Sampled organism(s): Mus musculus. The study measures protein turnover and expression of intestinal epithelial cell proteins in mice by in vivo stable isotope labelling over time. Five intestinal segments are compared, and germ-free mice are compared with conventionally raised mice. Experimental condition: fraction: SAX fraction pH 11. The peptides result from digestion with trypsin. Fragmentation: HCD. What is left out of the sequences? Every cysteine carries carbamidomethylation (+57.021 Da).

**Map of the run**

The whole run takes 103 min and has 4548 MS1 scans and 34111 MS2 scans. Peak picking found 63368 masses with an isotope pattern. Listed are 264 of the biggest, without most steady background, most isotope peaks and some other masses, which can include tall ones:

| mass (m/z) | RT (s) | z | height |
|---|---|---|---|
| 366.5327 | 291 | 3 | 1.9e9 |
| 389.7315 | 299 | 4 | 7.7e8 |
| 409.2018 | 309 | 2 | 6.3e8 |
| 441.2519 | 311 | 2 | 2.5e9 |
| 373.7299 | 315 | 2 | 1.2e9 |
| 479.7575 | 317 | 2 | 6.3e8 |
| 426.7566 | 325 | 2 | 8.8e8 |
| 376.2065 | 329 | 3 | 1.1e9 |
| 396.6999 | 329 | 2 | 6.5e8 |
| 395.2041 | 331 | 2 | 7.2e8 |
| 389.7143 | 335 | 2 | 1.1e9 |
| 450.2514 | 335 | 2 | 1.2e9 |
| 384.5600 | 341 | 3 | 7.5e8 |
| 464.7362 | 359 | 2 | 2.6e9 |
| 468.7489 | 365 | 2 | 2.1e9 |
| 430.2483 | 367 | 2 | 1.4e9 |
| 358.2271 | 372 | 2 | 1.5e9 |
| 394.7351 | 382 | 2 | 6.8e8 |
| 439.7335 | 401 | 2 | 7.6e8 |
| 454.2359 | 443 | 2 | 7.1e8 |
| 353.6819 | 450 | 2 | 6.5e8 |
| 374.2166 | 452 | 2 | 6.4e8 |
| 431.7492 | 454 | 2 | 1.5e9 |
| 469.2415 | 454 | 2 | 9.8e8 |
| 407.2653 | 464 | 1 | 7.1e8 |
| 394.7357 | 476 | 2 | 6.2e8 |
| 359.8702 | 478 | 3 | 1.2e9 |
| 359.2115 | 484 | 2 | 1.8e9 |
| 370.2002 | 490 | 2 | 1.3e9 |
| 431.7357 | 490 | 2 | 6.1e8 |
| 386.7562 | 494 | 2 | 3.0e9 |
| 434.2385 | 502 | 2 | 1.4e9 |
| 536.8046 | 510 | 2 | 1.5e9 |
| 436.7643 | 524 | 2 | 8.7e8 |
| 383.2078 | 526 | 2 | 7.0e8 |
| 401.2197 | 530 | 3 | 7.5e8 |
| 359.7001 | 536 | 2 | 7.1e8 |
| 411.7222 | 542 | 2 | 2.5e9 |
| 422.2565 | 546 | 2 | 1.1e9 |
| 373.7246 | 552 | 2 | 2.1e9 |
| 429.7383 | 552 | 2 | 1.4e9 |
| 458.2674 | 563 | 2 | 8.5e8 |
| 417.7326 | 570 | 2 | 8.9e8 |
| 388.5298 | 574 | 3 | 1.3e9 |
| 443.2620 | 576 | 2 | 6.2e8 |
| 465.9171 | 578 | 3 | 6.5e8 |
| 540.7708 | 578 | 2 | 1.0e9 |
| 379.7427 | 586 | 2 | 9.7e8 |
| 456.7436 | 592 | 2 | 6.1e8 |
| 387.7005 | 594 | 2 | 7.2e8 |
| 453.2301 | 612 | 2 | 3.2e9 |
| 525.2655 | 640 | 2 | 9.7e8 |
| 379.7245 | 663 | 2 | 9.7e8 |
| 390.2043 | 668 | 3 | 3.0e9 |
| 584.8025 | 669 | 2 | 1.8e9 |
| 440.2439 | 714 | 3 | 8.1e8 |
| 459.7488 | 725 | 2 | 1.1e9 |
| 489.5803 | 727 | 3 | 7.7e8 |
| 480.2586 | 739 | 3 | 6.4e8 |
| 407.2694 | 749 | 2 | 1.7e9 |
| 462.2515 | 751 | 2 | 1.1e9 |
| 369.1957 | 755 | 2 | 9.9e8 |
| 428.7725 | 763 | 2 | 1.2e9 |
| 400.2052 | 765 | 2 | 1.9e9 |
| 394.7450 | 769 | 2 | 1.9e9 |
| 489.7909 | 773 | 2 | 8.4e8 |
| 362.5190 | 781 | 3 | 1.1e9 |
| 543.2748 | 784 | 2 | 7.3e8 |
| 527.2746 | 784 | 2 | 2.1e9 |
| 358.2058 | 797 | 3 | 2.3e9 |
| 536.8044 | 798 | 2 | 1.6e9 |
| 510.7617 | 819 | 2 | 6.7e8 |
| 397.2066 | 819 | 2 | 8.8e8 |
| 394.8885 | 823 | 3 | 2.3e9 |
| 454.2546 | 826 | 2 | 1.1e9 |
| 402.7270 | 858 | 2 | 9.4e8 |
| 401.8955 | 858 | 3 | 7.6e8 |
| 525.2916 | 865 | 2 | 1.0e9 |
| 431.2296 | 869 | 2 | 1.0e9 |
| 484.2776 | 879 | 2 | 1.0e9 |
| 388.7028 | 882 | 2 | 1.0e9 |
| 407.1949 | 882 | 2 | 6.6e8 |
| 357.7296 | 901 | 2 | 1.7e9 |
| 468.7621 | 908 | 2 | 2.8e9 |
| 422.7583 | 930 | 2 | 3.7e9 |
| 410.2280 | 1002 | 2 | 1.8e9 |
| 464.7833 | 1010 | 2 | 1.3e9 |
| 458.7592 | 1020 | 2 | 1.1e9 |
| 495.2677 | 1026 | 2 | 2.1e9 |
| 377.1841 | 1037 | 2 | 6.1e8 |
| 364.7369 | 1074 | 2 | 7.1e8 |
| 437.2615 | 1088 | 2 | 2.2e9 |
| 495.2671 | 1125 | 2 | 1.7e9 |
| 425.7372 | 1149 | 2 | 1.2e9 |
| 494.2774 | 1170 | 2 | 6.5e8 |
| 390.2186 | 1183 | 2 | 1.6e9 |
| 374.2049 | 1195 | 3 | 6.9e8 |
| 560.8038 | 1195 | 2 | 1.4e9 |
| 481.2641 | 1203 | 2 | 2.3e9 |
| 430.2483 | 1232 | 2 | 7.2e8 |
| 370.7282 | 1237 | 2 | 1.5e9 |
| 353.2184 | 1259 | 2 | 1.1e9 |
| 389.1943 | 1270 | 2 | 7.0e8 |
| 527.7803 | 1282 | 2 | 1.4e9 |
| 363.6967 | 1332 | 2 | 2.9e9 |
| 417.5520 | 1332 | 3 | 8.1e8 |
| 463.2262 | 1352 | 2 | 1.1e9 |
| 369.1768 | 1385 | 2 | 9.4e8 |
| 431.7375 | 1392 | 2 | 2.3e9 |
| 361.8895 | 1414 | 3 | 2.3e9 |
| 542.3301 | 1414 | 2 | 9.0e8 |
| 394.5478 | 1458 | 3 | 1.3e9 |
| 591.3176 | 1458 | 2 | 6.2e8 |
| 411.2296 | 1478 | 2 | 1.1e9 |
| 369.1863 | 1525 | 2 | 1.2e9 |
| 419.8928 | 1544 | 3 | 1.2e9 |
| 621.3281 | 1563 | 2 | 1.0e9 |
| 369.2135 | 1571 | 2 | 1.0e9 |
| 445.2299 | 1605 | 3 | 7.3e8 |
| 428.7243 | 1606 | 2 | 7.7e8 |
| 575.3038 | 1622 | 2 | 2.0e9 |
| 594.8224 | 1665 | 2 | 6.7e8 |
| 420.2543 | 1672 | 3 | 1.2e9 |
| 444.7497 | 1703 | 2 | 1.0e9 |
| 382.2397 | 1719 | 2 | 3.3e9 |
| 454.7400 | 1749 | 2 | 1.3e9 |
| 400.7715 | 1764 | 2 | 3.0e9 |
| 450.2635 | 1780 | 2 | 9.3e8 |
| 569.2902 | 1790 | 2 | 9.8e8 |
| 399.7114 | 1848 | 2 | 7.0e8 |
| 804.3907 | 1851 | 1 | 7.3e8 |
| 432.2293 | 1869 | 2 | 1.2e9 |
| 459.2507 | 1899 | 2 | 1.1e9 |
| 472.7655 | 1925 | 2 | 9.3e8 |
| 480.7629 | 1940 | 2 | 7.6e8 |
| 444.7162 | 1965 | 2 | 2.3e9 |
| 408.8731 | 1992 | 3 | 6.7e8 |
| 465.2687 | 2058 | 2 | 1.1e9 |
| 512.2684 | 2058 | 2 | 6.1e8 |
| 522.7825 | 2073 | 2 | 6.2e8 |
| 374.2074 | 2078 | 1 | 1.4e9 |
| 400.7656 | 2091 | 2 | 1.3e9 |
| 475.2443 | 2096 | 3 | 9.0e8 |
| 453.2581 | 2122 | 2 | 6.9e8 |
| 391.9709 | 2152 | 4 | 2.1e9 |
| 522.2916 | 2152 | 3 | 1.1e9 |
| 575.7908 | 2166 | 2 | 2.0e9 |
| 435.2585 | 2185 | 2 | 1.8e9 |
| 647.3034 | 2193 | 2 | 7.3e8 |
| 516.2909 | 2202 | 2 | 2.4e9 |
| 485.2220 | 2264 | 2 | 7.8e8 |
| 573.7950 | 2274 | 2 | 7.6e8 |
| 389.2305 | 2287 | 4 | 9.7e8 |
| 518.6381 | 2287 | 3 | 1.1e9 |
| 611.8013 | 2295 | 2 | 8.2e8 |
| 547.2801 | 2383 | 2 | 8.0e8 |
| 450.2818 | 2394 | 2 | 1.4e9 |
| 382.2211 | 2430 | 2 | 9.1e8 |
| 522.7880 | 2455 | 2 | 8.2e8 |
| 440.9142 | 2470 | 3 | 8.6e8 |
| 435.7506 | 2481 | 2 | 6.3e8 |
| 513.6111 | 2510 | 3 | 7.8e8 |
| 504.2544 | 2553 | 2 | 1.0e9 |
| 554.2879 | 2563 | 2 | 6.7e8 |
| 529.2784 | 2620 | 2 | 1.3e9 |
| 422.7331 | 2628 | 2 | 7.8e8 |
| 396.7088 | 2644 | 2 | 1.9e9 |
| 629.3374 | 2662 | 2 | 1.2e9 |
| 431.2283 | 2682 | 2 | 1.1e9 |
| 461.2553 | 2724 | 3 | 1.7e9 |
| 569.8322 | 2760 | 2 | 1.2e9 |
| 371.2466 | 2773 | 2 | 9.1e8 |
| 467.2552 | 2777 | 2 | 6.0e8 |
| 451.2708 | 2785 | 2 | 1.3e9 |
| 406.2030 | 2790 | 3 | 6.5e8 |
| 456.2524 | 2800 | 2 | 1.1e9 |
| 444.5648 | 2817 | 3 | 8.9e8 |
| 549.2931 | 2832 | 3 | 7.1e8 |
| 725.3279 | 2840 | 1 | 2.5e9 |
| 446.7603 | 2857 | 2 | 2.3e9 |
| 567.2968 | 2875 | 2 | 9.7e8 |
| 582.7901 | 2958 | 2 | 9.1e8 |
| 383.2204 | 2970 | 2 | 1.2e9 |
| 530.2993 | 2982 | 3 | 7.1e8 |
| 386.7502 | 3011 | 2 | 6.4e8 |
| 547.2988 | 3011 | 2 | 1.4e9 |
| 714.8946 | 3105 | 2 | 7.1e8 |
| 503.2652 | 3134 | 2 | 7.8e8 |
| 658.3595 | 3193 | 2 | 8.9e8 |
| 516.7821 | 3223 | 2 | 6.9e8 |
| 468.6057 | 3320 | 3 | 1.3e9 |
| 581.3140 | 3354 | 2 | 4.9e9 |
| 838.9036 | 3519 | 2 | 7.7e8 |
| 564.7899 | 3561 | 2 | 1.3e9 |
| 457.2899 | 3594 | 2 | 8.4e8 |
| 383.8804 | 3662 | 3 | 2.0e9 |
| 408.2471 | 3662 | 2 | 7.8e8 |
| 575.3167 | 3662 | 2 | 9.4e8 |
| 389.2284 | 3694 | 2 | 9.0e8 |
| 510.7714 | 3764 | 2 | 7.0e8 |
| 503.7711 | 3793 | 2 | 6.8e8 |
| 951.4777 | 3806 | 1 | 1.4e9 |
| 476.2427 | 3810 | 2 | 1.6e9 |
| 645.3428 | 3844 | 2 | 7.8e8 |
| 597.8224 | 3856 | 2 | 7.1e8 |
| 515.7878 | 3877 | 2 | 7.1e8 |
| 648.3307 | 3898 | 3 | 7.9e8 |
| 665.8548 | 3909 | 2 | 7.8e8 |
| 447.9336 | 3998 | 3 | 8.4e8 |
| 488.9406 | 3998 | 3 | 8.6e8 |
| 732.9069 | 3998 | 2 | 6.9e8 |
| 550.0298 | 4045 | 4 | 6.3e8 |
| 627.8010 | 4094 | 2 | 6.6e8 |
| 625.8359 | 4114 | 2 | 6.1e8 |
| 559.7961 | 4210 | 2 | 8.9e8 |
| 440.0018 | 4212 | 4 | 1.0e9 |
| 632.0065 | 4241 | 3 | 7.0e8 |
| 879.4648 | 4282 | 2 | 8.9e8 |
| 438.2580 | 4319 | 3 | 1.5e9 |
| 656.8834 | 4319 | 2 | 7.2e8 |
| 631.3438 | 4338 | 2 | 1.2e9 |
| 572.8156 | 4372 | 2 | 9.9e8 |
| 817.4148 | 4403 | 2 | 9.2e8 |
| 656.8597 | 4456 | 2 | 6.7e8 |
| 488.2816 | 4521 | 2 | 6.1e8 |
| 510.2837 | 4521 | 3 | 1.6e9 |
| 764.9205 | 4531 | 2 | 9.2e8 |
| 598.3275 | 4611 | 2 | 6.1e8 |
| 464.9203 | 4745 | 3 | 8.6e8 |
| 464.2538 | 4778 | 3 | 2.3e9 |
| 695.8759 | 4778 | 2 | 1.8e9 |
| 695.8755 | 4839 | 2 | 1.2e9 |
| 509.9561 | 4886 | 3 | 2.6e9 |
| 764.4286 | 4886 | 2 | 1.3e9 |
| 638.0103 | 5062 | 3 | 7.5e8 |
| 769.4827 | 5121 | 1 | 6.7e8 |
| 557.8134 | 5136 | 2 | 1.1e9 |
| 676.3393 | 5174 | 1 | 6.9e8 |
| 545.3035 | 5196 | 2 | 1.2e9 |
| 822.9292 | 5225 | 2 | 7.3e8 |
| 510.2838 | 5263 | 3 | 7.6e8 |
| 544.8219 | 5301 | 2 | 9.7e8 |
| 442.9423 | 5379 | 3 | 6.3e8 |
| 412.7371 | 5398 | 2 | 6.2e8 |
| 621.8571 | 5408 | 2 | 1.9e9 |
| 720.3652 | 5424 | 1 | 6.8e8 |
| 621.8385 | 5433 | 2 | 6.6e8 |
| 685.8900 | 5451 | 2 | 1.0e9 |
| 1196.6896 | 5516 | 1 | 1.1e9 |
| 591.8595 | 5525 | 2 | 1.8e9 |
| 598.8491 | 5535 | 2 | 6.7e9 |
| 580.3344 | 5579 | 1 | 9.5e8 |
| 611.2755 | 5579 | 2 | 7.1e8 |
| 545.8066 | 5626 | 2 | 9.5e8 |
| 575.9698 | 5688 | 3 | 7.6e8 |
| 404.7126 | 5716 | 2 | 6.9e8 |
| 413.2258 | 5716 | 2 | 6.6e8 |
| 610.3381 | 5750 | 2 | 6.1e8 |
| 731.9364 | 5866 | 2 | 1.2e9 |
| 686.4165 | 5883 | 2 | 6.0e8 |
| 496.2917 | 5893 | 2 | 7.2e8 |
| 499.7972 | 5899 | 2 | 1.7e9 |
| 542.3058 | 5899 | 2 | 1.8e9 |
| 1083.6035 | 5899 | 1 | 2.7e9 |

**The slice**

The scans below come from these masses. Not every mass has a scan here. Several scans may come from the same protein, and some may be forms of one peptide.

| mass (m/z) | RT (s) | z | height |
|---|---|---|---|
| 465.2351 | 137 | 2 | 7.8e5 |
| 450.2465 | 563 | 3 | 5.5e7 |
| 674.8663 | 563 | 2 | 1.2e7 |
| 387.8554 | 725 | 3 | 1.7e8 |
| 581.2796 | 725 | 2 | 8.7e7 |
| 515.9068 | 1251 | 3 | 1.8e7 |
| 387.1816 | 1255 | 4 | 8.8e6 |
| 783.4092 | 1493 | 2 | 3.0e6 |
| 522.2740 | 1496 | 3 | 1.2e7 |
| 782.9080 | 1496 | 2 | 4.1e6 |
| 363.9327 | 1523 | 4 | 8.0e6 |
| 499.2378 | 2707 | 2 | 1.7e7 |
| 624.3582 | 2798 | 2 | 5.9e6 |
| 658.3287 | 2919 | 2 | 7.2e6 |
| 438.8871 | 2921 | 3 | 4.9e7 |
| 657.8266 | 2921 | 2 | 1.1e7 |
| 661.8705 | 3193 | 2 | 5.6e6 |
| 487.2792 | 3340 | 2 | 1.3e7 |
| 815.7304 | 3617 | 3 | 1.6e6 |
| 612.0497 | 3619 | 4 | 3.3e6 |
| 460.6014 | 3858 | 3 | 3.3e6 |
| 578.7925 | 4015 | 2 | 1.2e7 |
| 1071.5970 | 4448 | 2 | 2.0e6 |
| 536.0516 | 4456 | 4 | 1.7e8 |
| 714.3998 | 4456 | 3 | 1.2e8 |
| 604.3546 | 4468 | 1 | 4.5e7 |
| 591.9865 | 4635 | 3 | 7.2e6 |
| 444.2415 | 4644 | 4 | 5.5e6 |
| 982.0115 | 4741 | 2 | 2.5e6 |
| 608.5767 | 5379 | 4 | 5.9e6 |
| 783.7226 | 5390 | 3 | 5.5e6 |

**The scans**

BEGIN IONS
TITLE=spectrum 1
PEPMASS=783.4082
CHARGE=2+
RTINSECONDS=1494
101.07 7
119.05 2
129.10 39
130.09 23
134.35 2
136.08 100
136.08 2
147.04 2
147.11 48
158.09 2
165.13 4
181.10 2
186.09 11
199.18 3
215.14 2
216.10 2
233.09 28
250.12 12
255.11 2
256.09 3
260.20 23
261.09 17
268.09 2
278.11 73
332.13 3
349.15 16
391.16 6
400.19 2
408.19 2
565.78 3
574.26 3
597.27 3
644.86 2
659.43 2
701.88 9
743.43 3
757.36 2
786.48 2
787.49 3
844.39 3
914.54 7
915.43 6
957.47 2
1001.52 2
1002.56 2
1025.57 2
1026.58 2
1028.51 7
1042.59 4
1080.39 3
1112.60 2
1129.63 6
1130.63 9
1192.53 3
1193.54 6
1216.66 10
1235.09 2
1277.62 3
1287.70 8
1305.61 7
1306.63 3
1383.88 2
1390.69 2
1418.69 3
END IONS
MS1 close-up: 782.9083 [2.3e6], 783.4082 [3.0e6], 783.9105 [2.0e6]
Assigned peaks:
101.07 Q immonium
129.10 y1-H2O
130.09 y1-NH3
136.08 Y immonium
147.11 y1
158.09 NA-CO internal
186.09 NA internal
216.10 SQ internal
250.12 a2
260.20 y2
261.09 b2-NH3
278.11 b2
332.13 b3-NH3
349.15 b3
786.48 y6
787.49 y6 M+1
914.54 y7
1025.57 y8-NH3
1026.58 y8-NH3 M+1
1042.59 y8
1112.60 y9-NH3
1129.63 y9
1130.63 y9 M+1
1192.53 b10
1193.54 b10 M+1
1216.66 y10
1277.62 a11
1287.70 y11
1305.61 b11
1418.69 b12
Hits:
1. YNASSQQQREIIK selected as M+1 (0.99)

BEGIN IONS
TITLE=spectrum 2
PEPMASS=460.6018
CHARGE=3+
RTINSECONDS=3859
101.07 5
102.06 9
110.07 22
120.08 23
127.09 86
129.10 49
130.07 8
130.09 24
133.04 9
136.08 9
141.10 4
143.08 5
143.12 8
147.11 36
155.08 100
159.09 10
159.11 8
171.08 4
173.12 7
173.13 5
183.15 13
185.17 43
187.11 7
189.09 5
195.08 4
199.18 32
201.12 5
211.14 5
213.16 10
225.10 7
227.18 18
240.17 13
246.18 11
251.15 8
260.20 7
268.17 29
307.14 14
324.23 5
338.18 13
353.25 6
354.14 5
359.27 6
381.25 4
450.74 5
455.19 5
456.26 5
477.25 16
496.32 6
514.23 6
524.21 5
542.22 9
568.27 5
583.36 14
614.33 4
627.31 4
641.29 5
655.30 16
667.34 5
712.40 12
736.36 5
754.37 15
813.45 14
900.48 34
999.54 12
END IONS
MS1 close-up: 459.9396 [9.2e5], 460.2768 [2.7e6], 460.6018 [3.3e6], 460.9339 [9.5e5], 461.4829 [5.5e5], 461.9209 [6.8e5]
Assigned peaks:
102.06 E immonium
110.07 H immonium
127.09 a2
129.10 y1-H2O
130.09 y1-NH3
147.11 y1
155.08 b2
159.11 VS-CO internal
171.08 ST-H2O internal
183.15 PL-CO internal
185.17 LV-CO internal
187.11 VS internal
189.09 ST internal
199.18 LL-CO internal
211.14 PL internal
213.16 LV internal
225.10 SH internal
227.18 LL internal
240.17 a3
246.18 y2
251.15 HL internal
268.17 b3
324.23 PLL internal
338.18 SHL internal
353.25 a4
354.14 ESH internal
359.27 y3
381.25 b4
450.74 y8++
455.19 TESH internal
496.32 y4
583.36 y5
712.40 y6
813.45 y7
900.48 y8
999.54 y9
Hits:
1. GPLLVSTESHLVK (0.99)

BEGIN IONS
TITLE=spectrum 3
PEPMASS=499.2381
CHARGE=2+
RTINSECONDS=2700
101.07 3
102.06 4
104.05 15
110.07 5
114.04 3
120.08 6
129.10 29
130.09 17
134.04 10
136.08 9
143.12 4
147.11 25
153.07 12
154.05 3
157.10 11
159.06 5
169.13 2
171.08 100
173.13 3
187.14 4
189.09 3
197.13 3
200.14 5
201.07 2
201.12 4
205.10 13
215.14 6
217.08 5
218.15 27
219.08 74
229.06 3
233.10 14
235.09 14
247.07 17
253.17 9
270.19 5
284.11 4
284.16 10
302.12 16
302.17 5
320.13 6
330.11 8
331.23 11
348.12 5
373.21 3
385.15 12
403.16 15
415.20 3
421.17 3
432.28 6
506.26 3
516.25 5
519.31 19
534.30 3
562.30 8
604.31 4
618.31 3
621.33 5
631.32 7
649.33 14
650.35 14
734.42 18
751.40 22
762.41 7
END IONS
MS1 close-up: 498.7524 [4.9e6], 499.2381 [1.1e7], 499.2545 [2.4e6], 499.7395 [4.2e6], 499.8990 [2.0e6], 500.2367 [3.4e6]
Assigned peaks:
104.05 M immonium
129.10 y1-H2O
130.09 y1-NH3
147.11 y1
200.14 y2-H2O
201.12 y2-NH3
218.15 y2
219.08 a2
229.06 b2-H2O
247.07 b2
284.16 STI-H2O internal
302.17 STI internal
320.13 a3
330.11 b3-H2O
331.23 y3
348.12 b3
373.21 STIA internal
421.17 TMST internal
432.28 y4
519.31 y5
650.35 y6
751.40 y7
Hits:
1. DMTMSTIAK (0.99)

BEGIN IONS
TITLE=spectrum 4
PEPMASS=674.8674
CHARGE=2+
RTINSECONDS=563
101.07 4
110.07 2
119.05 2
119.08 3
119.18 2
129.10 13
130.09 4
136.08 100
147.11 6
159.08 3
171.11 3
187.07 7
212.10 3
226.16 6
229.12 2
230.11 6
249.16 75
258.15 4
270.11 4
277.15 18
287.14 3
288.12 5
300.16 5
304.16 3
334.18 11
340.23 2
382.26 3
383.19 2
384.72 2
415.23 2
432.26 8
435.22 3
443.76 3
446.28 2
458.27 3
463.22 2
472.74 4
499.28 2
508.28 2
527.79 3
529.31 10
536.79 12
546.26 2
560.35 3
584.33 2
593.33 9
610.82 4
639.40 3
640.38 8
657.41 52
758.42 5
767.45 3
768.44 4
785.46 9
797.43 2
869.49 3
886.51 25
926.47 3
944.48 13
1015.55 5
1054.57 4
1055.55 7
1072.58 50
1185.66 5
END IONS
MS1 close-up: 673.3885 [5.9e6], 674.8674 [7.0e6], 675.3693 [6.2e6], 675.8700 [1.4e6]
Assigned peaks:
101.07 Q immonium
129.10 y1-H2O
130.09 y1-NH3
136.08 Y immonium
147.11 y1
159.08 GE-CO internal
171.11 LG internal
187.07 GE internal
212.10 TQ-H2O internal
226.16 PK internal
230.11 TQ internal
249.16 a2
258.15 y2-H2O
270.11 GET-H2O internal
277.15 b2
288.12 GET internal
300.16 LGE internal
334.18 b3
382.26 PKR internal
384.72 y6-NH3++
415.23 y3-NH3
432.26 y3
435.22 a4
443.76 y7++
463.22 b4
499.28 y8-H2O++
508.28 y8++
527.79 y9-H2O++
536.79 y9++
546.26 b5-H2O
560.35 y4
584.33 y10-H2O++
593.33 y10++
639.40 y5-H2O
640.38 y5-NH3
657.41 y5
767.45 y6-H2O
768.44 y6-NH3
785.46 y6
869.49 y7-NH3
886.51 y7
1015.55 y8
1054.57 y9-H2O
1072.58 y9
1185.66 y10
Hits:
1. YLGETQPKREK (0.99)

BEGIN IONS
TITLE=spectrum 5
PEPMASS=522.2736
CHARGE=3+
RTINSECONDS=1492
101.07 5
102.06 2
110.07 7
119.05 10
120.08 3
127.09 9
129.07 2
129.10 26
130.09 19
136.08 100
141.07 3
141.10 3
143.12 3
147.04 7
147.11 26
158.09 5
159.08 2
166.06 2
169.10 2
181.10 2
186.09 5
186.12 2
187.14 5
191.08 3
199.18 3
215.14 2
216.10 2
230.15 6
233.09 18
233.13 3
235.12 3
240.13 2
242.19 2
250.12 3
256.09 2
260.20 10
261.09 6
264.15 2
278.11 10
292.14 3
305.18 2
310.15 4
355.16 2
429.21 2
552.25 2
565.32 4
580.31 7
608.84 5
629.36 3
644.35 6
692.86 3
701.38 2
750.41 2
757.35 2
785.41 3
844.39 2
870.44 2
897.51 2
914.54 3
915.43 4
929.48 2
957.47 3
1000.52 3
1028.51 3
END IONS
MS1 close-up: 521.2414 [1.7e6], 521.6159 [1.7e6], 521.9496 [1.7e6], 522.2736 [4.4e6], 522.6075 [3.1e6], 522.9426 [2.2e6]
Assigned peaks:
101.07 Q immonium
102.06 E immonium
129.10 y1-H2O
130.09 y1-NH3
136.08 Y immonium
141.07 AS-H2O internal
147.11 y1
158.09 NA-CO internal
159.08 AS internal
186.09 NA internal
187.14 y3++
216.10 SQ internal
242.19 y2-H2O
250.12 a2
260.20 y2
261.09 b2-NH3
278.11 b2
565.32 y9++
608.84 y10++
644.35 y11++
692.86 y12-NH3++
701.38 y12++
897.51 y7-NH3
914.54 y7
Hits:
1. YNASSQQQREIIK (0.99)

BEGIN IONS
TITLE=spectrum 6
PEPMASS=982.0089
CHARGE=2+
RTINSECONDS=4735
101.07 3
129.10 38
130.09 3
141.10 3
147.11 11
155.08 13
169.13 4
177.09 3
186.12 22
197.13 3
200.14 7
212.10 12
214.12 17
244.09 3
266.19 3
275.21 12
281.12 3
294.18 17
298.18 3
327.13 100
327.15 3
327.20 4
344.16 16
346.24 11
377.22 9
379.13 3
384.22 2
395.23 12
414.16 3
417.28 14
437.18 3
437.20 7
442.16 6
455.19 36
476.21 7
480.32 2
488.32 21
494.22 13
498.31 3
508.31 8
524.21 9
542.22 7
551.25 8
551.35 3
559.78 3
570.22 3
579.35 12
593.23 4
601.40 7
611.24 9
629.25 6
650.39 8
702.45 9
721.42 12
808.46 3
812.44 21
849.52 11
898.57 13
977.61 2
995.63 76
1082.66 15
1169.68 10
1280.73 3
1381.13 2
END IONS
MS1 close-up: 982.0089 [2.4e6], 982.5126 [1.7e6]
Assigned peaks:
101.07 Q immonium
129.10 y1-H2O
130.09 y1-NH3
147.11 y1
197.13 a2
212.10 PGG internal
214.12 AAA internal
275.21 y2
294.18 PPV internal
298.18 PVT internal
327.13 DPGG internal
327.20 LAAA internal
346.24 y3
395.23 PPVT internal
417.28 y4
437.20 b4
455.19 PGGDQ internal
476.21 b5-H2O
488.32 y5
494.22 b5
498.31 y10++
508.31 PPVTL internal
542.22 PGGDQS internal
551.25 b6
579.35 PPVTLA internal
601.40 y6
702.45 y7
812.44 y17++
898.57 y9
977.61 y10-H2O
995.63 y10
1082.66 y11
1169.68 y12
1280.73 y13-NH3
Hits:
1. [Gln->pyro-Glu]-QLDPGGDQSSPPVTLAAAKK (0.99)

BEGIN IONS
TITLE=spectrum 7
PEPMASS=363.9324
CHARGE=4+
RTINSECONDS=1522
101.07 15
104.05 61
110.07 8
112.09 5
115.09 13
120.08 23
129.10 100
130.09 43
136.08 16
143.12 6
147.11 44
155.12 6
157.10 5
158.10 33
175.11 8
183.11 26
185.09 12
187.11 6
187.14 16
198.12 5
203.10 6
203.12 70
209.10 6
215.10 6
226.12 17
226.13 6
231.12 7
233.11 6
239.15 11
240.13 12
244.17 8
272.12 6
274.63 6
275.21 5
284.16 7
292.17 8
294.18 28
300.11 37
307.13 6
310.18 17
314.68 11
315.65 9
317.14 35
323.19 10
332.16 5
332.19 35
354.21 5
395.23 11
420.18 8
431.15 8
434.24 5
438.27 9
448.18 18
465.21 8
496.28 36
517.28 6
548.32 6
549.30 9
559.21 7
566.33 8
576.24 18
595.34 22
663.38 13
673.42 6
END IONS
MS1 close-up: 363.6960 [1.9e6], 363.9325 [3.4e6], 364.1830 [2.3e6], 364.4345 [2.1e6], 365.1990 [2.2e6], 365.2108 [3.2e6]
Assigned peaks:
101.07 Q immonium
104.05 M immonium
112.09 R-NH3 immonium
129.10 y1-H2O
130.09 y1-NH3
136.08 Y immonium
147.11 y1
292.17 y2-H2O
300.11 b2-NH3
310.18 y2
317.14 b2
332.19 y5++
354.21 PQK internal
420.18 a3
431.15 b3-NH3
438.27 y3
448.18 b3
517.28 PQKY internal
548.32 y4-H2O
549.30 y4-NH3
559.21 b4-NH3
566.33 y4
576.24 b4
663.38 y5
Hits:
1. CRMQVDPQKYK (0.99)

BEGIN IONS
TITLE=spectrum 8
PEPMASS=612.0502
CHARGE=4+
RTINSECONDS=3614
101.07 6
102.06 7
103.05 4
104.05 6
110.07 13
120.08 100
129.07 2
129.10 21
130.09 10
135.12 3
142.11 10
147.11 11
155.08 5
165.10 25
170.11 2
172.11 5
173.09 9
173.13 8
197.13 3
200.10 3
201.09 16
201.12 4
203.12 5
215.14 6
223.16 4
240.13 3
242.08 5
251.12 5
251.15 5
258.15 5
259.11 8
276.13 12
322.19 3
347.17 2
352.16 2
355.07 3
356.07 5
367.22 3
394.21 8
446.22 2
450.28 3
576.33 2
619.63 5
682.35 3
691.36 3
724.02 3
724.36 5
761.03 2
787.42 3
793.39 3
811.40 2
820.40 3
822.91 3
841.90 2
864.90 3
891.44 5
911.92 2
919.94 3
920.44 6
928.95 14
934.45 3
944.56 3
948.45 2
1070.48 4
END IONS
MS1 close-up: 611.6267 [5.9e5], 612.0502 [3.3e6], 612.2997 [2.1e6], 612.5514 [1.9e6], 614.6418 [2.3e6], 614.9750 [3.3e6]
Assigned peaks:
101.07 Q immonium
102.06 E immonium
120.08 F immonium
129.10 y1-H2O
130.09 y1-NH3
147.11 y1
172.11 QA-CO internal
173.09 AE-CO internal
200.10 QA internal
201.09 AE internal
258.15 y2-NH3
259.11 b2-NH3
276.13 b2
347.17 b3
394.21 y6++
619.63 y16+++
682.35 PDRLAE internal
724.02 y19+++
724.36 y19+++ M+1
787.42 y6
822.91 y14++
919.94 y16-H2O++
920.44 y16-NH3++
928.95 y16++
Hits:
1. FQAEIPDRLAEGESDNRNQQK (0.90)

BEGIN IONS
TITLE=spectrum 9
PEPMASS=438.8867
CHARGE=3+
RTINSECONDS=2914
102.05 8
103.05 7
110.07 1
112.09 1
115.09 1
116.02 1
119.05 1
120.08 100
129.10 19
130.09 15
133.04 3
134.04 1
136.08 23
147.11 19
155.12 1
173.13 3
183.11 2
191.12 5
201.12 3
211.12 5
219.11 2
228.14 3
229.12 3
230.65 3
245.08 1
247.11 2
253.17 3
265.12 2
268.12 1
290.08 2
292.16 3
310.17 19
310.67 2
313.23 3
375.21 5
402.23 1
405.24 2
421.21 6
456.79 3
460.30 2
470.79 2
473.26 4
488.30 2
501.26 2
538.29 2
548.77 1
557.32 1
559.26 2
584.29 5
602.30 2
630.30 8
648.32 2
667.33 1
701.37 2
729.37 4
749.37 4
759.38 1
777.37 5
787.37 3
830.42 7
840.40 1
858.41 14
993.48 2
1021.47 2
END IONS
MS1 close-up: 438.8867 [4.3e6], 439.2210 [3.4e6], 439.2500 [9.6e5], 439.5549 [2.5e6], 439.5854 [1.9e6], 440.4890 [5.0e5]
Assigned peaks:
102.05 E immonium
112.09 R-NH3 immonium
120.08 F immonium
129.10 y1-H2O
130.09 y1-NH3
133.04 C(cam) immonium
136.08 Y immonium
147.11 y1
191.12 a2
201.12 EV-CO internal
219.11 b2
228.14 AR internal
229.12 EV internal
290.08 CE internal
292.16 y2-H2O
310.17 y2
375.21 b3
421.21 y3-H2O
460.30 a4
488.30 b4
501.26 ARIC internal
538.29 y4
548.77 y8++
559.26 RICE internal
584.29 y9++
648.32 b5
667.33 y5
749.37 a6
777.37 b6
Hits:
1. FARICEVEYK (0.99)

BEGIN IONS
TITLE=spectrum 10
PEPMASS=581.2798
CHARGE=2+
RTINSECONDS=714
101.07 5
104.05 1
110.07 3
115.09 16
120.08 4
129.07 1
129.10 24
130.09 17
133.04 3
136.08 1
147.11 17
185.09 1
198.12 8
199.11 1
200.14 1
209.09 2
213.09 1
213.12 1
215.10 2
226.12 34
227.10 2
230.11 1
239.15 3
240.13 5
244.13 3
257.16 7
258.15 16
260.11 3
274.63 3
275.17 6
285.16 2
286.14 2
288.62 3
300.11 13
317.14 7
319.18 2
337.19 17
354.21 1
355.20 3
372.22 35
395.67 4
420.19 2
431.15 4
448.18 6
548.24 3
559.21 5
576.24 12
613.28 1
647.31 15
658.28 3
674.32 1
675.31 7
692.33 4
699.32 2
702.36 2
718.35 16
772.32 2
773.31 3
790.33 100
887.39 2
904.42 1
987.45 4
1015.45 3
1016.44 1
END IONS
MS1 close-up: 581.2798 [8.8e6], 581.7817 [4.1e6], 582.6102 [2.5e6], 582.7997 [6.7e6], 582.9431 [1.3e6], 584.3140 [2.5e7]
Compared with scan 7, the neutral mass is about 291.16 Da lighter. The peaks in common include that scan's b2, b3, b4 and y1. Shifted by that mass: that scan's y4 to 275.17 (y2 here), y5 to 372.22 (y3 here).
Assigned peaks:
101.07 Q immonium
104.05 M immonium
129.10 y1-H2O
130.09 y1-NH3
133.04 a1
147.11 y1
185.09 DP-CO internal
198.12 PQ-CO internal
213.09 DP internal
215.10 VD internal
226.12 PQ internal
244.13 y4++
257.16 y2-H2O
258.15 y2-NH3
260.11 MQ internal
275.17 y2
288.62 b4++
300.11 b2-NH3
317.14 b2
354.21 y3-H2O
355.20 y3-NH3
372.22 y3
395.67 b6++
420.19 a3
431.15 b3-NH3
448.18 b3
548.24 a4
559.21 b4-NH3
576.24 b4
647.31 a5
658.28 b5-NH3
675.31 b5
772.32 b6-H2O
773.31 b6-NH3
790.33 b6
887.39 b7
987.45 a8
1015.45 b8
Hits:
1. CRMQVDPQK (0.99)

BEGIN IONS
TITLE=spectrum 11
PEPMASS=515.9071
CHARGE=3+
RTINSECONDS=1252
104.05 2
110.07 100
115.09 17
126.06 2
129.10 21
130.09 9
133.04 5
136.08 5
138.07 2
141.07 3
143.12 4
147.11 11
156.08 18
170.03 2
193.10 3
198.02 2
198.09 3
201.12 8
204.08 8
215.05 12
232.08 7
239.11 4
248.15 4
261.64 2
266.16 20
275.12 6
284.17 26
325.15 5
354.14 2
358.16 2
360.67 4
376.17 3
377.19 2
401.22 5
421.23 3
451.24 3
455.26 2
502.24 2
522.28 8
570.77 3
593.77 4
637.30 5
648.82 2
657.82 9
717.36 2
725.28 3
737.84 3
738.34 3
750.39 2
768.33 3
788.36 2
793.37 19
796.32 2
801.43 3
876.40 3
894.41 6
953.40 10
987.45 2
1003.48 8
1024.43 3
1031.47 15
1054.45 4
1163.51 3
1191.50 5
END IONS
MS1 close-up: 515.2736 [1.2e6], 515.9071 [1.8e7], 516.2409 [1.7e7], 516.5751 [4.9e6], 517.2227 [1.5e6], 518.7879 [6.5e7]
Assigned peaks:
104.05 M immonium
110.07 H immonium
129.10 y1-H2O
130.09 y1-NH3
133.04 C(cam) immonium
136.08 Y immonium
147.11 y1
204.08 a2
232.08 b2
239.11 TH internal
261.64 y4++
266.16 y2-H2O
275.12 HH internal
284.17 y2
354.14 DTH internal
358.16 THH-H2O internal
376.17 THH internal
377.19 GYR internal
421.23 y3
522.28 y4
637.30 y5
648.82 y11-H2O++
657.82 y11++
737.84 y12++
738.34 y12++ M+1
750.39 y6
768.33 a7
796.32 b7
1024.43 b9
Hits:
1. ACGYRGMLDTHHK (0.99)

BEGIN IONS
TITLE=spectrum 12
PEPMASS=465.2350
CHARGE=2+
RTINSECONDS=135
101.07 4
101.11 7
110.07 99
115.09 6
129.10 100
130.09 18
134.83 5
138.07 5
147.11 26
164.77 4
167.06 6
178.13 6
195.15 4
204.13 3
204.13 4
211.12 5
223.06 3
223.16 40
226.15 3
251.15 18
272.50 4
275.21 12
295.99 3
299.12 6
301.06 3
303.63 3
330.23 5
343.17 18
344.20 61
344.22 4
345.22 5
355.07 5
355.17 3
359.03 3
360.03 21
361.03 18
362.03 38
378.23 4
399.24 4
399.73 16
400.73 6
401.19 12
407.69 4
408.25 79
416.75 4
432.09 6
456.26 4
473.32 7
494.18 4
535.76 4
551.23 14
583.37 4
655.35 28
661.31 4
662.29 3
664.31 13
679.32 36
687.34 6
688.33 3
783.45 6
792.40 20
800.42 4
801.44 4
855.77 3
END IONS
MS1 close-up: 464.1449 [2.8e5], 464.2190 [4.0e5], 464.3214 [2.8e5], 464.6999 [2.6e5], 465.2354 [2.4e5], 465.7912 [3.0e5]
Assigned peaks:
101.11 K immonium
110.07 H immonium
129.10 y1-H2O
130.09 y1-NH3
147.11 y1
223.16 a2
251.15 b2
661.31 y5-H2O
662.29 y5-NH3
679.32 y5
792.40 y6
Hits:
1. HICSREK (0.75)

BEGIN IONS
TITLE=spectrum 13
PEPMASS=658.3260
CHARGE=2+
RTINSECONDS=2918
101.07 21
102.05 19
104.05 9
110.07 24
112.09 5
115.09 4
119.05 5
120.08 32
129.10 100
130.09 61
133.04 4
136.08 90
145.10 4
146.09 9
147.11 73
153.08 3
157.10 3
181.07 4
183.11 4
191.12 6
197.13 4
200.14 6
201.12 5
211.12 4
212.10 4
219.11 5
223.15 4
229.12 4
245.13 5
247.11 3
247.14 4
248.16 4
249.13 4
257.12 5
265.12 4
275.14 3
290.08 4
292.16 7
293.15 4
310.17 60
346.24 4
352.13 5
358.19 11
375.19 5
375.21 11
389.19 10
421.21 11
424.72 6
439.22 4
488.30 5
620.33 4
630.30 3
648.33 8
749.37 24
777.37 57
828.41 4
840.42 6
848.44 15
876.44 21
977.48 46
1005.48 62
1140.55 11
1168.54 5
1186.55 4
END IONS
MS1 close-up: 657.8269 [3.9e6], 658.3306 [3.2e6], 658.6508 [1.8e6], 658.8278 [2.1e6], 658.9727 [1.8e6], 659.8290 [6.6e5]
Assigned peaks:
102.05 E immonium
112.09 R-NH3 immonium
120.08 F immonium
129.10 y1-H2O
130.09 y1-NH3
133.04 C(cam) immonium
136.08 Y immonium
147.11 y1
191.12 a2
201.12 EV-CO internal
219.11 b2
229.12 EV internal
290.08 CE internal
292.16 y2-H2O
293.15 y2-NH3
310.17 y2
358.19 b3-NH3
375.21 b3
389.19 b6++
421.21 y3-H2O
439.22 y3
488.30 b4
620.33 a5
648.33 b5
749.37 a6
777.37 b6
848.44 a7
876.44 b7
977.48 a8
1005.48 b8
1140.55 a9
1168.54 b9
Hits:
1. FARICEVEYK selected as M+1 (0.90)

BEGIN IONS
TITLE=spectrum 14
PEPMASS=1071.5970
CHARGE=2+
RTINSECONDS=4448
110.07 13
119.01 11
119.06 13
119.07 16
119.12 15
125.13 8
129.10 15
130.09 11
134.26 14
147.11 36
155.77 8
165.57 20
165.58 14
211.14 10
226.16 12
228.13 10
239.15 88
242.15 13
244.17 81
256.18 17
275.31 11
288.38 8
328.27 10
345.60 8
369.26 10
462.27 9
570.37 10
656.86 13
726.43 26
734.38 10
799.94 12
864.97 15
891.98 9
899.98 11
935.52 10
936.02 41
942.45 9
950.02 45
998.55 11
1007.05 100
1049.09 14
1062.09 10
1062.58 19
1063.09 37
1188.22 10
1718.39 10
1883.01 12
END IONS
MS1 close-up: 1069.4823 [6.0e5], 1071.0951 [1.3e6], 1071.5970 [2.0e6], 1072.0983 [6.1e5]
Assigned peaks:
129.10 y1-H2O
130.09 y1-NH3
147.11 y1
226.16 y2-H2O
239.15 b2-NH3
244.17 y2
256.18 b2
369.26 b3
726.43 b6
799.94 b14++
899.98 b16++
1062.09 parent-H2O++
1062.58 parent-NH3++
1063.09 parent-NH3++ M+1
Hits:
1. VRIQTQPGYANTLREAVPK selected as M+1 (0.90)

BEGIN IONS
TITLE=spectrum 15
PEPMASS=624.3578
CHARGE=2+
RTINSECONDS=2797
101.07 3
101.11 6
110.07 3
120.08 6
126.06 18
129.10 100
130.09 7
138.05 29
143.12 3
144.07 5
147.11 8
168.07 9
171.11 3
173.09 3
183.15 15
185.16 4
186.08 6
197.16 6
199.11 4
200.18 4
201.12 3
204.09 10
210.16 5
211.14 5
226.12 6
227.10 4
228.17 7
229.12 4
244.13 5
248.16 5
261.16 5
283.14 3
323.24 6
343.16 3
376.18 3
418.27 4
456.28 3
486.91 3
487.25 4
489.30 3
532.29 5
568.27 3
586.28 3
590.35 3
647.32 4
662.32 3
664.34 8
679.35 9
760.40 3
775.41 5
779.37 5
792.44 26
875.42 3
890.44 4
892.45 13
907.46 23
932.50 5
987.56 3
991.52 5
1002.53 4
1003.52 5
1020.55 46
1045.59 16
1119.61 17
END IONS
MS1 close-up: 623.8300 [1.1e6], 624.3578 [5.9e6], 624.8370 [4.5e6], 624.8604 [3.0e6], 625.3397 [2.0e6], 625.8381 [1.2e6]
Assigned peaks:
101.11 a1
120.08 F immonium
129.10 y1-H2O
130.09 y1-NH3
147.11 y1
200.18 a2
210.16 b2-H2O
211.14 b2-NH3
228.17 b2
244.13 y2-NH3
261.16 y2
323.24 b3-H2O
376.18 y3
456.28 b4
532.29 y4
662.32 y5-NH3
679.35 y5
775.41 y6-NH3
792.44 y6
890.44 y7-NH3
907.46 y7
987.56 b8
1002.53 y8-H2O
1003.52 y8-NH3
1020.55 y8
1119.61 y9
Hits:
1. KVLDIFRDNK (0.99)

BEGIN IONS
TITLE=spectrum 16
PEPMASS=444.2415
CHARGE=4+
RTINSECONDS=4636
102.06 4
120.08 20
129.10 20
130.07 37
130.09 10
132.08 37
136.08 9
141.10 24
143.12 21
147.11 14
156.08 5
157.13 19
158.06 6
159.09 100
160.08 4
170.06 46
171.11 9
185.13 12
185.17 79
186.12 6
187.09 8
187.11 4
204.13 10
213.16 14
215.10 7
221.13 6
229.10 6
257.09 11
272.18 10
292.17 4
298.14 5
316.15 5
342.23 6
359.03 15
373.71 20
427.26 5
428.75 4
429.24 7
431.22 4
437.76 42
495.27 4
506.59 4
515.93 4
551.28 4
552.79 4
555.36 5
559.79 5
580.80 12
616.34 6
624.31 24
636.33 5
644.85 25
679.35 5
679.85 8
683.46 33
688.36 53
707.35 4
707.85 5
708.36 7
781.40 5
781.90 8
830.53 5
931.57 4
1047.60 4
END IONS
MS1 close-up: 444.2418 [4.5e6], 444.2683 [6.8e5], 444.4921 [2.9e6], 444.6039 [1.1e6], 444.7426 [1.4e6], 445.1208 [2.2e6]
Assigned peaks:
102.06 E immonium
129.10 y1-H2O
130.09 y1-NH3
143.12 GL-CO internal
147.11 y1
159.09 W immonium
171.11 GL internal
185.17 a2
186.12 y2-H2O
187.11 y2-NH3
204.13 y2
213.16 b2
292.17 y7+++
429.24 y7-NH3++
437.76 y7++
495.27 y8++
551.28 y9-NH3++
559.79 y9++
616.34 y10++
636.33 y11-NH3++
644.85 y11++
679.35 y12-H2O++
679.85 y12-NH3++
688.36 y12++
781.40 y13++
781.90 y13++ M+1
Hits:
1. VLWSGLEDQRRMVGK (0.99)

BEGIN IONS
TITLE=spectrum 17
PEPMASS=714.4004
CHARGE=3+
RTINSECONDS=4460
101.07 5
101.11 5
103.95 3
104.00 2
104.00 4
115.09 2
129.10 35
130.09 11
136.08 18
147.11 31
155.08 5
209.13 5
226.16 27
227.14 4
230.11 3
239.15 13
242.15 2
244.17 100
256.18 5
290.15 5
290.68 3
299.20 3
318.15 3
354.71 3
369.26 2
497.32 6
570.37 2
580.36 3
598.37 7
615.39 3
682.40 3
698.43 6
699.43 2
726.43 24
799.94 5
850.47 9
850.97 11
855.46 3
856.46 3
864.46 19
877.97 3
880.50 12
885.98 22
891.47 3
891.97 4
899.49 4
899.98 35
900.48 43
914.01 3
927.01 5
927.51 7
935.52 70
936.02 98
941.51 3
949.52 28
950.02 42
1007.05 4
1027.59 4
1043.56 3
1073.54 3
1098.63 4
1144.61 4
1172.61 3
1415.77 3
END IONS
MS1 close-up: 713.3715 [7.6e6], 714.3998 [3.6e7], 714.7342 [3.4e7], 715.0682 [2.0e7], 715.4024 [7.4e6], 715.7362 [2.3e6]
Assigned peaks:
101.07 Q immonium
101.11 K immonium
129.10 y1-H2O
130.09 y1-NH3
136.08 Y immonium
147.11 y1
155.08 PG internal
226.16 y2-H2O
227.14 y2-NH3
230.11 QT internal
239.15 b2-NH3
242.15 IQ internal
244.17 y2
256.18 b2
290.68 b5-H2O++
318.15 PGY internal
354.71 b6-H2O++
369.26 b3
497.32 b4
570.37 a5
580.36 b5-H2O
598.37 b5
698.43 a6
726.43 b6
799.94 b14++
855.46 b15-H2O++
864.46 b15++
880.50 b8
891.47 b16-NH3++
891.97 b16-NH3++ M+1
899.98 b16++
900.48 b16++ M+1
949.52 b17++
950.02 b17++ M+1
1027.59 y9
1043.56 b9
1098.63 y10
1415.77 y13
Hits:
1. VRIQTQPGYANTLREAVPK (0.99)

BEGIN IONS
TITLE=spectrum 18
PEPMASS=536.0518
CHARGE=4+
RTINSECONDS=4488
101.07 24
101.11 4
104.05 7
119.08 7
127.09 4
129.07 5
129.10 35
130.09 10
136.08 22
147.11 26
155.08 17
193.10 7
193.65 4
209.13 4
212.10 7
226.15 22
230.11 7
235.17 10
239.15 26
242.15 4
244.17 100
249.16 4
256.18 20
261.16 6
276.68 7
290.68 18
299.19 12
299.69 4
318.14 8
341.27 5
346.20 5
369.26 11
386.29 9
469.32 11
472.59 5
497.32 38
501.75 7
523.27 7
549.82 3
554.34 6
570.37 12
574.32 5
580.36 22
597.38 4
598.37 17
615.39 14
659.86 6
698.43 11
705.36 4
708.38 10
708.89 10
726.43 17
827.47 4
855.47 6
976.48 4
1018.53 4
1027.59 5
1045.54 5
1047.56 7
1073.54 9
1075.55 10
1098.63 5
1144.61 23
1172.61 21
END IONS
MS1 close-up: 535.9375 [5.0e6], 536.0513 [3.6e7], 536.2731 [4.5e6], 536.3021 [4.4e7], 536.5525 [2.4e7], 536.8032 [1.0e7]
The same neutral mass as scan 17, in a different charge state and at about the same time. Shared peaks include that scan's b3, b4, b5, b6, y1, y2, y9 and y10.
Assigned peaks:
101.07 Q immonium
101.11 K immonium
127.09 PG-CO internal
129.10 y1-H2O
130.09 y1-NH3
136.08 Y immonium
147.11 y1
155.08 PG internal
212.10 QT-H2O internal
226.15 y2-H2O
230.11 QT internal
239.15 b2-NH3
242.15 IQ internal
244.17 y2
249.16 b4++
256.18 b2
290.68 b5-H2O++
299.69 b5++
318.14 PGY internal
341.27 a3
369.26 b3
469.32 a4
472.59 y13+++
497.32 b4
549.82 y10++
570.37 a5
580.36 b5-H2O
598.37 b5
659.86 y12++
698.43 a6
708.38 y13++
708.89 y13++ M+1
726.43 b6
1027.59 y9
1098.63 y10
Hits:
1. VRIQTQPGYANTLREAVPK (0.99)

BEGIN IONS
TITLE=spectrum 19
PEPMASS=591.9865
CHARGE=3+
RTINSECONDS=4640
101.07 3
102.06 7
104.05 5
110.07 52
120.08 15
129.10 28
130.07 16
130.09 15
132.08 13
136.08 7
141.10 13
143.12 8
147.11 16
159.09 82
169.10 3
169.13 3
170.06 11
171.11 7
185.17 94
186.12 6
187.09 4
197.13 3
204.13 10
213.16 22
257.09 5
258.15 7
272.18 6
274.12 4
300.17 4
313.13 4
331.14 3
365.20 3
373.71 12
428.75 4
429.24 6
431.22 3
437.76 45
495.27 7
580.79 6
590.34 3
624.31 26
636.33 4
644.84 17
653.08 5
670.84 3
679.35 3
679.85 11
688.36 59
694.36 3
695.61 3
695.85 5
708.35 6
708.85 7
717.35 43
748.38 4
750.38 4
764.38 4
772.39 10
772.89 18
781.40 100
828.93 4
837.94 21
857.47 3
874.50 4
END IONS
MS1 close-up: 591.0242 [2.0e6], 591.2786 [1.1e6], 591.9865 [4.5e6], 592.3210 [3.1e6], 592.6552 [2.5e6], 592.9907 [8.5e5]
Same neutral mass as scan 16, at another charge and at about the same time. Shared peaks include scan 16's b2, y1, y2, y7++, y8++, y11++, y12++ and y13++.
Assigned peaks:
101.07 Q immonium
102.06 E immonium
104.05 M immonium
129.10 y1-H2O
130.09 y1-NH3
143.12 GL-CO internal
147.11 y1
159.09 W immonium
171.11 GL internal
185.17 a2
186.12 y2-H2O
204.13 y2
213.16 b2
258.15 SGL internal
272.18 LW-CO internal
274.12 WS internal
300.17 LW internal
313.13 WSG-H2O internal
331.14 WSG internal
429.24 y7-NH3++
437.76 y7++
495.27 y8++
590.34 y5
636.33 y11-NH3++
644.84 y11++
679.35 y12-H2O++
679.85 y12-NH3++
688.36 y12++
772.39 y13-H2O++
772.89 y13-NH3++
781.40 y13++
828.93 y14-H2O++
837.94 y14++
857.47 y7-NH3
874.50 y7
Hits:
1. VLWSGLEDQRRMVGK (0.99)

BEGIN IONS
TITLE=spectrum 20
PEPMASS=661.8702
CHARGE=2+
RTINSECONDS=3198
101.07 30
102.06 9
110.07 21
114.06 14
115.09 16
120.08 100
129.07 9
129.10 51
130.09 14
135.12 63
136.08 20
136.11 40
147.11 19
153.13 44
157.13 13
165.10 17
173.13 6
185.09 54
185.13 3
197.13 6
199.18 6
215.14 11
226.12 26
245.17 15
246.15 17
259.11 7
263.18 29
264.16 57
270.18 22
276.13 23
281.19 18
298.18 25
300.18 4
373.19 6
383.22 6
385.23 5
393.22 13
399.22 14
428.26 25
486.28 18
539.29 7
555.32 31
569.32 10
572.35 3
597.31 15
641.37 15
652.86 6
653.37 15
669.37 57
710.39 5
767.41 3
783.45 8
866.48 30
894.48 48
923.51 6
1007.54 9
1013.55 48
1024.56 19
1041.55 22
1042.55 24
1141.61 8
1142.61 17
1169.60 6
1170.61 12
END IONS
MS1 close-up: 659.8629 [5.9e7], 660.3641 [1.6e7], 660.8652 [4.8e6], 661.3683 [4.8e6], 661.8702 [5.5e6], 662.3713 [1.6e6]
Assigned peaks: -
Hits: no peptide assigned

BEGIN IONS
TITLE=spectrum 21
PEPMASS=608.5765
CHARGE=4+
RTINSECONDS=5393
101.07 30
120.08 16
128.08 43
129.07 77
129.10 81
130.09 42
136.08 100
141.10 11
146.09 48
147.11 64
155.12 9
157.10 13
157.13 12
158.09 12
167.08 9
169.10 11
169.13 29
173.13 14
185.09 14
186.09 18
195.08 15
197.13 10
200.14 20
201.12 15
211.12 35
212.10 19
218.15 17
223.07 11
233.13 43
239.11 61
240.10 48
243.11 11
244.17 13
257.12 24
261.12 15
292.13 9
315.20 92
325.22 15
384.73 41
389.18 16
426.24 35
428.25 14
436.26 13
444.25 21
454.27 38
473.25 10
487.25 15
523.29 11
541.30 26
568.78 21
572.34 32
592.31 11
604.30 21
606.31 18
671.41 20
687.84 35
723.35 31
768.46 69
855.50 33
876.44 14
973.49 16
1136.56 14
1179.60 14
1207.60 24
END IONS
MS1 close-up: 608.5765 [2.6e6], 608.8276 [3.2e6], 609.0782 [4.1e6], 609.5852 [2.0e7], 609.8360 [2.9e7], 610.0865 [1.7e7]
Assigned peaks:
101.07 a1
129.10 y1-H2O
130.09 y1-NH3
136.08 Y immonium
141.10 PA-CO internal
147.11 y1
157.10 PS-CO internal
167.08 PS-H2O internal
169.10 PA internal
169.13 PV-CO internal
185.09 PS internal
197.13 PV internal
200.14 y2-H2O
201.12 y2-NH3
218.15 y2
233.13 PY-CO internal
239.11 b2-H2O
240.10 b2-NH3
257.12 b2
261.12 PY internal
292.13 YQ internal
315.20 y3
325.22 PVK internal
384.73 y7++
389.18 QPY internal
426.24 y4-H2O
428.25 y8++
444.25 y4
454.27 PVKE internal
572.34 y5
606.31 b10-H2O++
671.41 y6
687.84 b11-H2O++
723.35 b12-H2O++
768.46 y7
855.50 y8
Hits:
1. QQPYQMRPSLYALSPVKEPAK (0.90)

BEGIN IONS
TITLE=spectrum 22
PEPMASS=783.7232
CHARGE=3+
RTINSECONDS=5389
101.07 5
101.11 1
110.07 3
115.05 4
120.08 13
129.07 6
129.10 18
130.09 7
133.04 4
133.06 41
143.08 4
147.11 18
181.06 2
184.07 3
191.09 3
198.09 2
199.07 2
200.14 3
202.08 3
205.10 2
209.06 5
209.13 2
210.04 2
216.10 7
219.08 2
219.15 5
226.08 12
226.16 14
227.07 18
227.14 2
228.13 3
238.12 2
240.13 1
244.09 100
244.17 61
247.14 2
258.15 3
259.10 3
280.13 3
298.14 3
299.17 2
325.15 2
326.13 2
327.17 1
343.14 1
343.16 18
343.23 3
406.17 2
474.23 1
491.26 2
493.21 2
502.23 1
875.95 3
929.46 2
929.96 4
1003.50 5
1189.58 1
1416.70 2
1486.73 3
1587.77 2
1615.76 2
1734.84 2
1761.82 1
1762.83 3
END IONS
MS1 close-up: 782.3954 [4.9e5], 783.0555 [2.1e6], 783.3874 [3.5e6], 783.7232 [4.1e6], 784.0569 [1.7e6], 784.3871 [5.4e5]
Assigned peaks:
101.07 Q immonium
101.11 K immonium
120.08 F immonium
129.10 y1-H2O
130.09 y1-NH3
133.04 C(cam) immonium
147.11 y1
184.07 SN-H2O internal
200.14 QV-CO internal
202.08 SN internal
205.10 FG internal
216.10 a2
219.15 VF-CO internal
226.08 b2-H2O
226.16 y2-H2O
227.07 b2-NH3
227.14 y2-NH3
228.13 QV internal
240.13 GTV-H2O internal
244.09 b2
244.17 y2
247.14 VF internal
258.15 GTV internal
259.10 GSN internal
299.17 NLA internal
325.15 b3-H2O
326.13 b3-NH3
343.16 b3
343.23 y3
406.17 FGSN internal
929.96 y17++
1003.50 y18++
1416.70 y12
Hits:
1. DQVFGSNLANLCQREN[Deamidated]GTVPK selected as M+1 (0.55)
2. DQVFGSNLANLCQRENGTVPK selected as M+2 (0.25)

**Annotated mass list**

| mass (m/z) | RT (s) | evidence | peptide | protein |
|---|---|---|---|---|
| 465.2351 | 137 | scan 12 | HICSREK (uncertain) | Samhd1, if the peptide is right |
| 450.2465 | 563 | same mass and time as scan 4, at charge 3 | YLGETQPKREK | Samhd1 |
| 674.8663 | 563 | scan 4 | YLGETQPKREK | Samhd1 |
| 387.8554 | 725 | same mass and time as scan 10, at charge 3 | CRMQVDPQK | Slc25a3 |
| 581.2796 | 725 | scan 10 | CRMQVDPQK | Slc25a3 |
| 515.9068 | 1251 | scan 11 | ACGYRGMLDTHHK | Eif5 |
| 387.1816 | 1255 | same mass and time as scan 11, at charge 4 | ACGYRGMLDTHHK | Eif5 |
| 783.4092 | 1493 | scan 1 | YNASSQQQREIIK selected as M+1 | Arhgap12 |
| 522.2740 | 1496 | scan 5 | YNASSQQQREIIK | Arhgap12 |
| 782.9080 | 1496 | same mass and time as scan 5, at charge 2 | YNASSQQQREIIK | Arhgap12 |
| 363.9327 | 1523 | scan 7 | CRMQVDPQKYK | Slc25a3 |
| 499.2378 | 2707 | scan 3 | DMTMSTIAK | Fuca1 |
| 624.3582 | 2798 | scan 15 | KVLDIFRDNK | Samhd1 |
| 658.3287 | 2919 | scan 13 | FARICEVEYK selected as M+1 | Samhd1 |
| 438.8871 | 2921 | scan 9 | FARICEVEYK | Samhd1 |
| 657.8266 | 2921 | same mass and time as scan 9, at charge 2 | FARICEVEYK | Samhd1 |
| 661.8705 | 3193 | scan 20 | unknown | - |
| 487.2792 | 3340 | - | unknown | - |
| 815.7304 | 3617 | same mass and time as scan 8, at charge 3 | FQAEIPDRLAEGESDNRNQQK | Mta2 |
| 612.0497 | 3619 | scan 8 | FQAEIPDRLAEGESDNRNQQK | Mta2 |
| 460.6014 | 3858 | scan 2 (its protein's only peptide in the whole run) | GPLLVSTESHLVK | Rrp7a (rests on one peptide) |
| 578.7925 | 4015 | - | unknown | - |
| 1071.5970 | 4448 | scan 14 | VRIQTQPGYANTLREAVPK selected as M+1 | Slc25a3 |
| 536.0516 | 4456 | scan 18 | VRIQTQPGYANTLREAVPK | Slc25a3 |
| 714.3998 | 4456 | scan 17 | VRIQTQPGYANTLREAVPK | Slc25a3 |
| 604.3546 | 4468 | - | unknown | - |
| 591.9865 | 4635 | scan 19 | VLWSGLEDQRRMVGK | Itga3 |
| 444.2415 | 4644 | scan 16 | VLWSGLEDQRRMVGK | Itga3 |
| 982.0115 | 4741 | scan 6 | [Gln->pyro-Glu]-QLDPGGDQSSPPVTLAAAKK | Itga3 |
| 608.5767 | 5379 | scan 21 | QQPYQMRPSLYALSPVKEPAK | Synpo |
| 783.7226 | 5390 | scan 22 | DQVFGSNLANLCQREN[Deamidated]GTVPK selected as M+1 (uncertain) | Arhgap12, if the peptide is right |

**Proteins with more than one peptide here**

- Scans 4, 9, 13 and 15: 3 peptides of Deoxynucleoside triphosphate triphosphohydrolase SAMHD1 (Samhd1, Q60710). These scans cover residues 95-104, 369-378 and 499-509 of its 658 residues. Scan 12 may belong here too.
- Scans 6, 16 and 19: 2 peptides of Integrin alpha-3 (Itga3, Q62470). These scans cover residues 147-161 and 878-897 of its 1053 residues.
- Scans 7, 10, 14, 17 and 18: 3 peptides of Solute carrier family 25 member 3 (Slc25a3, Q8VEM8). These scans cover residues 86-96 and 183-201 of its 357 residues.